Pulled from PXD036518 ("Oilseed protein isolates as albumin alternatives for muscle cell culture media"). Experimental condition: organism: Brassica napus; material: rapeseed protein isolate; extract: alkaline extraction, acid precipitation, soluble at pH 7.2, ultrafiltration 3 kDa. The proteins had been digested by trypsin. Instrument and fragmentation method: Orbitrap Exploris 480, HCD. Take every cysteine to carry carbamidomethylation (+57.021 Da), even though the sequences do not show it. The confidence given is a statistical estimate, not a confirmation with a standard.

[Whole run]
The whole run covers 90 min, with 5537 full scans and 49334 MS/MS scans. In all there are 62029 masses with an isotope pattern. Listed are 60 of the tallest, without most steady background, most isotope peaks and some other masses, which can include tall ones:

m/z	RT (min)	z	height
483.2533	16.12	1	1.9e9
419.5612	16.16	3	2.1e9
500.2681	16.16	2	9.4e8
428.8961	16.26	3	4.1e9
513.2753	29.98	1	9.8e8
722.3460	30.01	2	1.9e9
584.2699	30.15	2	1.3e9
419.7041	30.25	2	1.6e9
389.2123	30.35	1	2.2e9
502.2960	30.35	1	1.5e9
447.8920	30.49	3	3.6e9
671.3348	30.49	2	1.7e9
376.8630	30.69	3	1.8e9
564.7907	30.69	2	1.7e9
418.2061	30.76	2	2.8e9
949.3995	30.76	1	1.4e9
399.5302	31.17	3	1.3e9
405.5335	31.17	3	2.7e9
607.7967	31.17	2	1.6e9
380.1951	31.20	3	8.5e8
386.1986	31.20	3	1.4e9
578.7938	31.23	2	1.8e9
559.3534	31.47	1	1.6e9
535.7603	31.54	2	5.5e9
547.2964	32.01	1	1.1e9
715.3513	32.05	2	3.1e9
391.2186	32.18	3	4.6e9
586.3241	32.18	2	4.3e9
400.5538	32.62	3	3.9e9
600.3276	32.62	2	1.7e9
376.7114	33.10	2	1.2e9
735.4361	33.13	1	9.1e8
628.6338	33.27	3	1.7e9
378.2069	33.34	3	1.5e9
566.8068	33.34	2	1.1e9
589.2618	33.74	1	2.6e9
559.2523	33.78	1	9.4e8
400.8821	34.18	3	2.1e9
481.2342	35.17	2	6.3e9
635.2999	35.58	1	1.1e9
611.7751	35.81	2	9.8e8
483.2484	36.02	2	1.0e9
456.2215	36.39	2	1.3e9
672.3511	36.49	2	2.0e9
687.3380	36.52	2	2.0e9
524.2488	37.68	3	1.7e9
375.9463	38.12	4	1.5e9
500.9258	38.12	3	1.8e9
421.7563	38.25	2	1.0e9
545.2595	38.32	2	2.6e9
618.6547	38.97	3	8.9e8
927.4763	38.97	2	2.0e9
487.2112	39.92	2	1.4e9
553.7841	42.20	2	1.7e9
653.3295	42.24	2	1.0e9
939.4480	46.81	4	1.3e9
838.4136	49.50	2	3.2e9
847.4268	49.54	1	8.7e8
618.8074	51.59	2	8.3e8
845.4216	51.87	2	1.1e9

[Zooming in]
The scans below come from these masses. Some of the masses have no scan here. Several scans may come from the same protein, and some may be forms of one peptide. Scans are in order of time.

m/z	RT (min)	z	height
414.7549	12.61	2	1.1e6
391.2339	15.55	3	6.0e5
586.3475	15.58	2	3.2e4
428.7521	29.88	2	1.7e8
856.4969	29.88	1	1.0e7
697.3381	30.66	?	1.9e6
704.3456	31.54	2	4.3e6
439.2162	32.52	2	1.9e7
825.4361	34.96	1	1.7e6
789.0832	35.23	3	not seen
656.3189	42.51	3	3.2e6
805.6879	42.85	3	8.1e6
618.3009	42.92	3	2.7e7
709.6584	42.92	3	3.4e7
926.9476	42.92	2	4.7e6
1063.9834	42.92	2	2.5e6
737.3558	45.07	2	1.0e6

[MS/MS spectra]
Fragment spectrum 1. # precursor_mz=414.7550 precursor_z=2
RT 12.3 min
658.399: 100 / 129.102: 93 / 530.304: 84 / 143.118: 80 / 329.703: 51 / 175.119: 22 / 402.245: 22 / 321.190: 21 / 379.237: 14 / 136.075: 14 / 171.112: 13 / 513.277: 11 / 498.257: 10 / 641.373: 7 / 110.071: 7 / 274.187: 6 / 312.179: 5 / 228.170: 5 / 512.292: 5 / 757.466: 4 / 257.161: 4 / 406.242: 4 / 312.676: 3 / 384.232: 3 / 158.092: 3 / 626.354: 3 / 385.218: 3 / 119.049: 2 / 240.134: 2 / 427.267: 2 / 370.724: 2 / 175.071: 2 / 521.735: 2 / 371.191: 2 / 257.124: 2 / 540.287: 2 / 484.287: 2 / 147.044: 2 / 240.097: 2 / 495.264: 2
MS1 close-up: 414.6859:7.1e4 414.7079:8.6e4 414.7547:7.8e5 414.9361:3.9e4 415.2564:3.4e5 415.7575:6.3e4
Candidates, best first:
1. AVKQQVR (firm)
Interpreted peaks:
m/z 143.118: a2
m/z 158.092: y1-NH3
m/z 171.112: b2
m/z 175.119: y1
m/z 228.170: int VK
m/z 257.124: int QQ
m/z 257.161: y2-NH3
m/z 274.187: y2
m/z 321.190: y5-NH3^2
m/z 329.703: y5^2
m/z 370.724: y6-NH3^2
m/z 379.237: y6^2
m/z 384.232: y3-H2O
m/z 385.218: y3-NH3
m/z 402.245: y3
m/z 406.242: p-NH3^2
m/z 427.267: b4
m/z 484.287: int VKQQ
m/z 512.292: y4-H2O
m/z 513.277: y4-NH3
m/z 530.304: y4
m/z 641.373: y5-NH3
m/z 658.399: y5
m/z 757.466: y6

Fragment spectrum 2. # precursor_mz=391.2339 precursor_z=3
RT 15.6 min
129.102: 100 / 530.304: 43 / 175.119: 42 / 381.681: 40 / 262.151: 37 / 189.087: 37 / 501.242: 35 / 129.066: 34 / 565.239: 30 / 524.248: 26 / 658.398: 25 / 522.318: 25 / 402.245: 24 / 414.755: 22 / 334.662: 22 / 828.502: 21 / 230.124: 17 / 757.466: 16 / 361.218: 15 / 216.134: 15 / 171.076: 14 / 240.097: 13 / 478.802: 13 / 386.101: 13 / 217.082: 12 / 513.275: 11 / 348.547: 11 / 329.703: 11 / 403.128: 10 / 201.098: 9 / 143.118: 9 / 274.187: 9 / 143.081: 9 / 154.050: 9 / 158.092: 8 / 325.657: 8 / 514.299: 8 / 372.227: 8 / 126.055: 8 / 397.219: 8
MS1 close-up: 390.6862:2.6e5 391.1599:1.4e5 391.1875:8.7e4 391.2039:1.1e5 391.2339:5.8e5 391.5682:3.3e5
Compared with scan 1, the neutral mass is about 343.18 Da heavier. The peaks in common include scan 1's y1, y2, y3, y4, y5, y5^2 and y6. Shifted by that mass: scan 1's b2 to 514.299 (b6 here).
Candidates, best first:
1. GASKAVKQQVR (firm)
Interpreted peaks:
m/z 129.066: b2
m/z 158.092: y1-NH3
m/z 175.119: y1
m/z 274.187: y2
m/z 329.703: y5^2
m/z 348.547: y9^3
m/z 372.227: y10^3
m/z 397.219: b5-H2O
m/z 402.245: y3
m/z 414.755: y7^2
m/z 478.802: y8^2
m/z 513.275: y4-NH3
m/z 514.299: b6
m/z 522.318: y9^2
m/z 530.304: y4
m/z 658.398: y5
m/z 757.466: y6
m/z 828.502: y7

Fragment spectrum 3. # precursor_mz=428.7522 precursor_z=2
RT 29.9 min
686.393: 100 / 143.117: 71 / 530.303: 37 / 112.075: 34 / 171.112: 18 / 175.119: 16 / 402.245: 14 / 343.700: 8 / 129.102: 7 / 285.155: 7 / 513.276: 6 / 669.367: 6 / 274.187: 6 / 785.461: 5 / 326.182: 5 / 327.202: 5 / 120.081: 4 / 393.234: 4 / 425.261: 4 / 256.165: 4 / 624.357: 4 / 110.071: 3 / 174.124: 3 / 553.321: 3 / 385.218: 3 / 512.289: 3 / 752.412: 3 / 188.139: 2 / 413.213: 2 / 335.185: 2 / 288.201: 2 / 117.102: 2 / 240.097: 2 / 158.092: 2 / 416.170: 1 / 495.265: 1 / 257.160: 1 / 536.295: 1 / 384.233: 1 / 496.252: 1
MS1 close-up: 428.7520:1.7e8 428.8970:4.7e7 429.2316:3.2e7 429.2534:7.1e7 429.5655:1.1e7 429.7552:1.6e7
Relative to scan 1, this peptide measures about 27.99 Da heavier. Recurring here: that scan's b2, y1, y2, y3 and y4. Shifted by that mass, divided by the ion's charge: scan 1's y5 to 686.393, y5^2 to 343.700, y6 to 785.461, y6^2 to 393.234.
Candidates, best first:
1. AVK[Formyl]QQVR (good)
Interpreted peaks:
m/z 143.117: a2
m/z 158.092: y1-NH3
m/z 171.112: b2
m/z 175.119: y1
m/z 256.165: int VK[Formyl]
m/z 257.160: y2-NH3
m/z 274.187: y2
m/z 285.155: int K[Formyl]Q
m/z 327.202: b3
m/z 335.185: y5-NH3^2
m/z 343.700: y5^2
m/z 384.233: y3-H2O
m/z 385.218: y3-NH3
m/z 393.234: y6^2
m/z 402.245: y3
m/z 413.213: int K[Formyl]QQ
m/z 513.276: y4-NH3
m/z 530.303: y4
m/z 669.367: y5-NH3
m/z 686.393: y5
m/z 785.461: y6

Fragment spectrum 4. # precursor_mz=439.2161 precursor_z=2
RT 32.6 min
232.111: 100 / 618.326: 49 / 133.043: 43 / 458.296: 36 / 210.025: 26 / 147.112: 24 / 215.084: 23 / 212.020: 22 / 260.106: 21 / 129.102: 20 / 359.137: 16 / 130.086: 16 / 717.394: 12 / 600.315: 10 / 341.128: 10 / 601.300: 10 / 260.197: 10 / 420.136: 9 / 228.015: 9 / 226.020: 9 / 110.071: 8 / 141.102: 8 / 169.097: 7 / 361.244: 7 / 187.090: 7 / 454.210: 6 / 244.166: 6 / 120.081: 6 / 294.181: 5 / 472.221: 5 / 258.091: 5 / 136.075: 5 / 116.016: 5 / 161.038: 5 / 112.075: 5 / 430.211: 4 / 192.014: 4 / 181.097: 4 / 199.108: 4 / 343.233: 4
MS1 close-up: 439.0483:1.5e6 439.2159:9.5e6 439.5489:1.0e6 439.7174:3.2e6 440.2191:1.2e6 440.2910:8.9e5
Candidates, best first:
1. CVCPTLK (firm)
Interpreted peaks:
m/z 129.102: y1-H2O
m/z 130.086: y1-NH3
m/z 133.043: a1
m/z 147.112: y1
m/z 181.097: int PT-H2O
m/z 199.108: int PT
m/z 232.111: a2
m/z 258.091: int CP
m/z 260.106: b2
m/z 260.197: y2
m/z 341.128: int CPT-H2O
m/z 343.233: y3-H2O
m/z 359.137: int CPT
m/z 361.244: y3
m/z 420.136: b3
m/z 430.211: p-H2O^2
m/z 458.296: y4
m/z 472.221: int CPTL
m/z 600.315: y5-H2O
m/z 601.300: y5-NH3
m/z 618.326: y5
m/z 717.394: y6

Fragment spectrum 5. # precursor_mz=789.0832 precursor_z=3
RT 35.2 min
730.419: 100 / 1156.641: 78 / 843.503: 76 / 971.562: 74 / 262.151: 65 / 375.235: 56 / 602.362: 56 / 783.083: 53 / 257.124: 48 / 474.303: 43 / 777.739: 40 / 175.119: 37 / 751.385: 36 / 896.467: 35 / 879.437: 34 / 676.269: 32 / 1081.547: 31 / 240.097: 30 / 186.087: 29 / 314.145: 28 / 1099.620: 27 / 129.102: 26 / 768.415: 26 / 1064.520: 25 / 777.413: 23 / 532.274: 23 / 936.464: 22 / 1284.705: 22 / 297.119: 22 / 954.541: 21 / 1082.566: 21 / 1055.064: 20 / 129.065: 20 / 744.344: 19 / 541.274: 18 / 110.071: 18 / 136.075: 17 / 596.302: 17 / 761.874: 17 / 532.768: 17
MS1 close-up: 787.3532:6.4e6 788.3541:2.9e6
Candidates, best first:
1. QQVRQQQGQQGQQLQQVISR (firm)
Interpreted peaks:
m/z 175.119: y1
m/z 186.087: int QG
m/z 240.097: b2-NH3
m/z 257.124: b2
m/z 262.151: y2
m/z 314.145: int QQG
m/z 375.235: y3
m/z 474.303: y4
m/z 532.274: b9-H2O^2
m/z 532.768: b9-NH3^2
m/z 541.274: b9^2
m/z 596.302: b10-H2O^2
m/z 602.362: y5
m/z 730.419: y6
m/z 751.385: b6-NH3
m/z 761.874: b13^2
m/z 768.415: b6
m/z 783.083: p-H2O^3
m/z 843.503: y7
m/z 879.437: b7-NH3
m/z 896.467: b7
m/z 936.464: b8-NH3
m/z 954.541: y8-NH3
m/z 971.562: y8
m/z 1055.064: y18^2
m/z 1064.520: b9-NH3
m/z 1081.547: b9
m/z 1099.620: y9
m/z 1156.641: y10
m/z 1284.705: y11

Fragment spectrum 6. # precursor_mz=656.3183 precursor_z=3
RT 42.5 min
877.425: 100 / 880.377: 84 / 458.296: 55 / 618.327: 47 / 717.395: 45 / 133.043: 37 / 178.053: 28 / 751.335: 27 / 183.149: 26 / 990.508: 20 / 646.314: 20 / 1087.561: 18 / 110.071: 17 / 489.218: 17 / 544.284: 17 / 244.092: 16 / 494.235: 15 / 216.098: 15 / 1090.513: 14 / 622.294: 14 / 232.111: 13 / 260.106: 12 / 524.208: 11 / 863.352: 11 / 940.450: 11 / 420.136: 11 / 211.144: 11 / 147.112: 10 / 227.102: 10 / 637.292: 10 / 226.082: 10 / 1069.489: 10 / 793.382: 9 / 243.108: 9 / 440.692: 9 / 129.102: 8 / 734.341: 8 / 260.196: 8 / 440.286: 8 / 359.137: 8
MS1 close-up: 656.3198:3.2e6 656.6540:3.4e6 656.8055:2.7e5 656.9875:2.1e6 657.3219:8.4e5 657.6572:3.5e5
Against scan 4, this peptide measures about 1089.52 Da heavier. The peaks in common include scan 4's y1, y2, y4, y5 and y6.
Candidates, best first:
1. NELHQEEPLCVCPTLK (firm)
Interpreted peaks:
m/z 110.071: immonium H
m/z 129.102: y1-H2O
m/z 133.043: immonium C(cam)
m/z 147.112: y1
m/z 183.149: int PL-CO
m/z 211.144: int PL
m/z 216.098: a2
m/z 226.082: b2-H2O
m/z 227.102: int EP
m/z 232.111: int CV-CO
m/z 244.092: b2
m/z 260.106: int CV
m/z 260.196: y2
m/z 359.137: int CPT
m/z 420.136: int CVC
m/z 440.286: y4-H2O
m/z 440.692: b7^2
m/z 458.296: y4
m/z 489.218: b8^2
m/z 494.235: b4
m/z 524.208: int HQEE
m/z 544.284: y9^2
m/z 618.327: y5
m/z 622.294: b5
m/z 717.395: y6
m/z 751.335: b6
m/z 863.352: b7-NH3
m/z 877.425: y7
m/z 880.377: b7
m/z 990.508: y8
m/z 1087.561: y9
m/z 1090.513: b9

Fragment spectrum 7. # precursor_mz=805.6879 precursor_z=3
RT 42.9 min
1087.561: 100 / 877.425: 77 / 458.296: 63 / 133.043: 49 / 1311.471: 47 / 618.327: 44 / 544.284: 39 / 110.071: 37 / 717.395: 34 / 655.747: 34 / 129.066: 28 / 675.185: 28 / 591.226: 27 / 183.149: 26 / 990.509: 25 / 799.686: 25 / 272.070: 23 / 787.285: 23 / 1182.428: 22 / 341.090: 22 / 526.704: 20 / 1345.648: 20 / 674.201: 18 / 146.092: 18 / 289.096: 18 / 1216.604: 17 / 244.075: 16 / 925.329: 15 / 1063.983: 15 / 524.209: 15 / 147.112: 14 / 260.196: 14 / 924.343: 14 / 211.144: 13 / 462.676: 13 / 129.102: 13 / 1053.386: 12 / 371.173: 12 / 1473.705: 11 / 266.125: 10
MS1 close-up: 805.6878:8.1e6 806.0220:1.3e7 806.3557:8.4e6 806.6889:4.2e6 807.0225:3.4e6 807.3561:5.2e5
Compared with scan 6, this peptide measures about 448.11 Da heavier. Shared peaks include scan 6's y2, y4, y5, y6, y7, y8, y9 and y9^2.
Candidates, best first:
1. QCCNELHQEEPLCVCPTLK (firm)
Interpreted peaks:
m/z 110.071: immonium H
m/z 129.102: y1-H2O
m/z 133.043: immonium C(cam)
m/z 147.112: y1
m/z 183.149: int PL-CO
m/z 211.144: int PL
m/z 260.196: y2
m/z 266.125: int HQ
m/z 272.070: b2-NH3
m/z 289.096: b2
m/z 371.173: int PLC
m/z 458.296: y4
m/z 462.676: b7-H2O^2
m/z 524.209: int HQEE
m/z 526.704: b8-H2O^2
m/z 544.284: y9^2
m/z 591.226: b9-H2O^2
m/z 618.327: y5
m/z 655.747: b10-H2O^2
m/z 674.201: b5-H2O
m/z 675.185: b5-NH3
m/z 717.395: y6
m/z 787.285: b6-H2O
m/z 799.686: p-H2O^3
m/z 877.425: y7
m/z 924.343: b7-H2O
m/z 925.329: b7-NH3
m/z 990.509: y8
m/z 1053.386: b8-NH3
m/z 1063.983: y17^2
m/z 1087.561: y9
m/z 1182.428: b9-NH3
m/z 1216.604: y10
m/z 1311.471: b10-NH3
m/z 1345.648: y11
m/z 1473.705: y12

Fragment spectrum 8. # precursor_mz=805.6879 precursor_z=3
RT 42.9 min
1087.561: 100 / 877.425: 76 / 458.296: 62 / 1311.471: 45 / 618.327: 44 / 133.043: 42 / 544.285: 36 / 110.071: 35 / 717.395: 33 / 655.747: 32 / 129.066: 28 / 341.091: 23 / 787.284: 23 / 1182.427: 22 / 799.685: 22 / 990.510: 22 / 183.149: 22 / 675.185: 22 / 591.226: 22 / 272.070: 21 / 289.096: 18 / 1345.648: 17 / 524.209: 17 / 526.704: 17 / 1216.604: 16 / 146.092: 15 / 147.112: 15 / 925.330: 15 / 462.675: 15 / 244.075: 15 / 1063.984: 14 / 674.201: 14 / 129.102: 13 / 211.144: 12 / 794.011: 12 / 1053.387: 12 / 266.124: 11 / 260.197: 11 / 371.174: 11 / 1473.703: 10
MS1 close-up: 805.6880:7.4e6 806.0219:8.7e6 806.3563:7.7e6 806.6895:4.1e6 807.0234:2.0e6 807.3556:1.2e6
The same precursor as scan 7 and at about the same time. Recurring here: scan 7's y7, y8, y9, y9^2, y10, y11, y12 and y17^2.
Candidates, best first:
1. QCCNELHQEEPLCVCPTLK (firm)
Interpreted peaks:
m/z 110.071: immonium H
m/z 129.102: y1-H2O
m/z 133.043: immonium C(cam)
m/z 147.112: y1
m/z 183.149: int PL-CO
m/z 211.144: int PL
m/z 260.197: y2
m/z 266.124: int HQ
m/z 272.070: b2-NH3
m/z 289.096: b2
m/z 371.174: int PLC
m/z 458.296: y4
m/z 462.675: b7-H2O^2
m/z 524.209: int HQEE
m/z 526.704: b8-H2O^2
m/z 544.285: y9^2
m/z 591.226: b9-H2O^2
m/z 618.327: y5
m/z 655.747: b10-H2O^2
m/z 674.201: b5-H2O
m/z 675.185: b5-NH3
m/z 717.395: y6
m/z 787.284: b6-H2O
m/z 799.685: p-H2O^3
m/z 877.425: y7
m/z 925.330: b7-NH3
m/z 990.510: y8
m/z 1053.387: b8-NH3
m/z 1063.984: y17^2
m/z 1087.561: y9
m/z 1182.427: b9-NH3
m/z 1216.604: y10
m/z 1311.471: b10-NH3
m/z 1345.648: y11
m/z 1473.703: y12

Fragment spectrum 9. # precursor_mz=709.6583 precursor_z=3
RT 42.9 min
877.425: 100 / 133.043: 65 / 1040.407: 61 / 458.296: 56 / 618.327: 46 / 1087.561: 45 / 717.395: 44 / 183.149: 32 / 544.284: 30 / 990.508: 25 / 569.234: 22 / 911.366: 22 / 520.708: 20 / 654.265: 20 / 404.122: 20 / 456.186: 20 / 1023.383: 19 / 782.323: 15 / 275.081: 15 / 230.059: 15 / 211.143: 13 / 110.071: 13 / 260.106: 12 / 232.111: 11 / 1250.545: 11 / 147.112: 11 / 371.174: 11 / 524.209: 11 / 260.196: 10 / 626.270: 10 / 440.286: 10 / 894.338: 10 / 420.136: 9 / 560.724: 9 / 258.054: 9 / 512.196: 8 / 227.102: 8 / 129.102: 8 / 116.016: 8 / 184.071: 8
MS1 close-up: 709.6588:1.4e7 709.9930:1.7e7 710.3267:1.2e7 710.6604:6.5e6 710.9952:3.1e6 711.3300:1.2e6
Against scan 6, this peptide measures about 160.02 Da heavier. Shared peaks include scan 6's y2, y4, y5, y6, y7, y8, y9 and y9^2. Moved by the same mass: scan 6's b2 to 404.122 (b3 here), b4 to 654.265 (b5 here), b5 to 782.323 (b6 here), b6 to 911.366 (b7 here), b7 to 1040.407 (b8 here).
Candidates, best first:
1. CNELHQEEPLCVCPTLK (firm)
Interpreted peaks:
m/z 110.071: immonium H
m/z 129.102: y1-H2O
m/z 133.043: a1
m/z 147.112: y1
m/z 183.149: int PL-CO
m/z 211.143: int PL
m/z 227.102: int EP
m/z 232.111: int CV-CO
m/z 258.054: b2-NH3
m/z 260.106: int CV
m/z 260.196: y2
m/z 275.081: b2
m/z 371.174: int PLC
m/z 404.122: b3
m/z 420.136: int CVC
m/z 440.286: y4-H2O
m/z 456.186: b7^2
m/z 458.296: y4
m/z 512.196: b8-NH3^2
m/z 520.708: b8^2
m/z 524.209: int HQEE
m/z 544.284: y9^2
m/z 560.724: b9-NH3^2
m/z 569.234: b9^2
m/z 618.327: y5
m/z 626.270: a5
m/z 654.265: b5
m/z 717.395: y6
m/z 782.323: b6
m/z 877.425: y7
m/z 894.338: b7-NH3
m/z 911.366: b7
m/z 990.508: y8
m/z 1023.383: b8-NH3
m/z 1040.407: b8
m/z 1087.561: y9
m/z 1250.545: b10

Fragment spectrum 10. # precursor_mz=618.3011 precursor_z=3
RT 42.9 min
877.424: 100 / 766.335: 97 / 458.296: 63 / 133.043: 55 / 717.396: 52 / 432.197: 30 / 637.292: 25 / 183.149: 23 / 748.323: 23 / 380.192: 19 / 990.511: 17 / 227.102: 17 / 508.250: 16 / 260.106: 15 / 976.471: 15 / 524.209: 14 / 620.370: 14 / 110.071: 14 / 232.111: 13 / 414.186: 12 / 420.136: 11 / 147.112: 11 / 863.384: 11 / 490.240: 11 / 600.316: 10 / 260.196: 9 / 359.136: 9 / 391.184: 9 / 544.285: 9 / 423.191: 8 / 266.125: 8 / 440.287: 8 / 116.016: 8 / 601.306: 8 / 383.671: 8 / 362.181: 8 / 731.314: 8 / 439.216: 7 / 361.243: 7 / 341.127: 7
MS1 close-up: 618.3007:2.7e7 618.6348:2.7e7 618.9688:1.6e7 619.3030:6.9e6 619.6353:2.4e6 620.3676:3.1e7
Against scan 6, this peptide measures about 114.05 Da lighter. The peaks in common include scan 6's y1, y2, y4, y6, y7, y8 and y9^2. Shifted by that mass, divided by the ion's charge: that scan's b4 to 380.192 (b3 here), b5 to 508.250 (b4 here), b6 to 637.292 (b5 here), b7 to 766.335 (b6 here), b7^2 to 383.671 (b6^2 here).
Candidates, best first:
1. ELHQEEPLCVCPTLK (firm)
Interpreted peaks:
m/z 110.071: immonium H
m/z 133.043: immonium C(cam)
m/z 147.112: y1
m/z 227.102: int EP
m/z 232.111: int CV-CO
m/z 260.106: int CV
m/z 260.196: y2
m/z 266.125: int HQ
m/z 341.127: int CPT-H2O
m/z 359.136: int CPT
m/z 361.243: y3
m/z 362.181: b3-H2O
m/z 380.192: b3
m/z 383.671: b6^2
m/z 420.136: int CVC
m/z 423.191: b7-H2O^2
m/z 432.197: b7^2
m/z 439.216: y7^2
m/z 440.287: y4-H2O
m/z 458.296: y4
m/z 490.240: b4-H2O
m/z 508.250: b4
m/z 524.209: int HQEE
m/z 544.285: y9^2
m/z 600.316: y5-H2O
m/z 601.306: y5-NH3
m/z 637.292: b5
m/z 717.396: y6
m/z 748.323: b6-H2O
m/z 766.335: b6
m/z 863.384: b7
m/z 877.424: y7
m/z 976.471: b8
m/z 990.511: y8

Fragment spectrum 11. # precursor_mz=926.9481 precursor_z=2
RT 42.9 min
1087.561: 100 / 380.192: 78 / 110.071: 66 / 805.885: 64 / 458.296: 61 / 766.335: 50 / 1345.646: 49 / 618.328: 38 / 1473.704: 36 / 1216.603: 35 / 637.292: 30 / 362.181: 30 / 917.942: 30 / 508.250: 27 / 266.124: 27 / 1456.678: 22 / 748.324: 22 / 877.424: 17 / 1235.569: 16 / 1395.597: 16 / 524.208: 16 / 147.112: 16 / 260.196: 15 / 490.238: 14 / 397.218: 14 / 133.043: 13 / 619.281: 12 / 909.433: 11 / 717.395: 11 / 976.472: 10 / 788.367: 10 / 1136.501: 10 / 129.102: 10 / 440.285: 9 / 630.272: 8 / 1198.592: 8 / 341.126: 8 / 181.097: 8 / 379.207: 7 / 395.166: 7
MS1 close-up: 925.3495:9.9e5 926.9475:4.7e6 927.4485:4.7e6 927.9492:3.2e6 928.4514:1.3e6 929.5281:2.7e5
The same neutral mass as scan 10, in a different charge state and at about the same time. Shared peaks include that scan's b5, b6, b8, y1, y2, y4, y6 and y7.
Candidates, best first:
1. ELHQEEPLCVCPTLK (firm)
Interpreted peaks:
m/z 110.071: immonium H
m/z 129.102: y1-H2O
m/z 133.043: immonium C(cam)
m/z 147.112: y1
m/z 260.196: y2
m/z 266.124: int HQ
m/z 362.181: b3-H2O
m/z 379.207: int LHQ
m/z 380.192: b3
m/z 395.166: int HQE
m/z 440.285: y4-H2O
m/z 458.296: y4
m/z 490.238: b4-H2O
m/z 508.250: b4
m/z 524.208: int HQEE
m/z 618.328: y5
m/z 619.281: b5-H2O
m/z 630.272: int PLCVC
m/z 637.292: b5
m/z 717.395: y6
m/z 748.324: b6-H2O
m/z 766.335: b6
m/z 805.885: y13^2
m/z 877.424: y7
m/z 917.942: p-H2O^2
m/z 976.472: b8
m/z 1087.561: y9
m/z 1136.501: b9
m/z 1198.592: y10-H2O
m/z 1216.603: y10
m/z 1235.569: b10
m/z 1345.646: y11
m/z 1395.597: b11
m/z 1456.678: y12-NH3
m/z 1473.704: y12

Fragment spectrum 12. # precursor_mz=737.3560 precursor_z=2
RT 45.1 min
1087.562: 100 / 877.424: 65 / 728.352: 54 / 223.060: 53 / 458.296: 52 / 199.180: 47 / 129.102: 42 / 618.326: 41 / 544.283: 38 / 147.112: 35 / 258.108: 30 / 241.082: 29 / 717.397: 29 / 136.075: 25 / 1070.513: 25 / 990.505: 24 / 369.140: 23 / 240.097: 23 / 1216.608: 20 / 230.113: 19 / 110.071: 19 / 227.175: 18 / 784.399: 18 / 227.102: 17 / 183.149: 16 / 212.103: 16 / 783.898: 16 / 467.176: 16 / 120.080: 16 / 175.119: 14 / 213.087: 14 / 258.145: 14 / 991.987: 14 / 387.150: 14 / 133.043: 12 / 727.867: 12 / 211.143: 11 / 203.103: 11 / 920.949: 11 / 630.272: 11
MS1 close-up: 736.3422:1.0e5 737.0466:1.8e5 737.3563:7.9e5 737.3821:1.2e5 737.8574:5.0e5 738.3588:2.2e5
Against scan 10, this peptide measures about 379.18 Da lighter. The peaks in common include scan 10's y1, y4, y6, y7, y8 and y9^2. Moved by the same mass: that scan's b5 to 258.108 (b2 here), b6 to 387.150 (b3 here).
Candidates, best first:
1. QEEPLCVCPTLK (firm)
Interpreted peaks:
m/z 129.102: y1-H2O
m/z 133.043: immonium C(cam)
m/z 147.112: y1
m/z 183.149: int PL-CO
m/z 211.143: int PL
m/z 227.102: int EP
m/z 230.113: a2
m/z 240.097: b2-H2O
m/z 241.082: b2-NH3
m/z 258.108: b2
m/z 369.140: b3-H2O
m/z 387.150: b3
m/z 458.296: y4
m/z 467.176: b4-NH3
m/z 544.283: y9^2
m/z 618.326: y5
m/z 630.272: int PLCVC
m/z 717.397: y6
m/z 728.352: p-H2O^2
m/z 877.424: y7
m/z 990.505: y8
m/z 1087.562: y9
m/z 1216.608: y10

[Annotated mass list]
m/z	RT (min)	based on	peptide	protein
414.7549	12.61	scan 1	AVKQQVR	NAP1 (or a close relative)
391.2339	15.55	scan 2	GASKAVKQQVR	NAP1
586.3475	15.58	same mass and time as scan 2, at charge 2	GASKAVKQQVR	NAP1
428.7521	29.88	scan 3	AVK[Formyl]QQVR	NAP1 (or a close relative)
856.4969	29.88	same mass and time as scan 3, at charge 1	AVK[Formyl]QQVR	NAP1 (or a close relative)
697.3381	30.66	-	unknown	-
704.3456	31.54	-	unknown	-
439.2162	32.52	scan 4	CVCPTLK	NAP1 (or a close relative)
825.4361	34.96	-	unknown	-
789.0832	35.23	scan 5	QQVRQQQGQQGQQLQQVISR	NAP1 (or a close relative)
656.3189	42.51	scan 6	NELHQEEPLCVCPTLK	NAP1 (or a close relative)
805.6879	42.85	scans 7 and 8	QCCNELHQEEPLCVCPTLK	NAP1 (or a close relative)
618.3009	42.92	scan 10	ELHQEEPLCVCPTLK	NAP1 (or a close relative)
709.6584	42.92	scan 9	CNELHQEEPLCVCPTLK	NAP1 (or a close relative)
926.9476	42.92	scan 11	ELHQEEPLCVCPTLK	NAP1 (or a close relative)
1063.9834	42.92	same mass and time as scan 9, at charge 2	CNELHQEEPLCVCPTLK	NAP1 (or a close relative)
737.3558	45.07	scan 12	QEEPLCVCPTLK	NAP1 (or a close relative)

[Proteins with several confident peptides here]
- Scans 1, 2, 3, 4, 5, 6, 7, 8, 9, 10, 11 and 12: 9 peptides of Napin (NAP1, P17333). These scans cover residues 104-149 of its 180 residues. 8 of the peptides could also come from a close relative.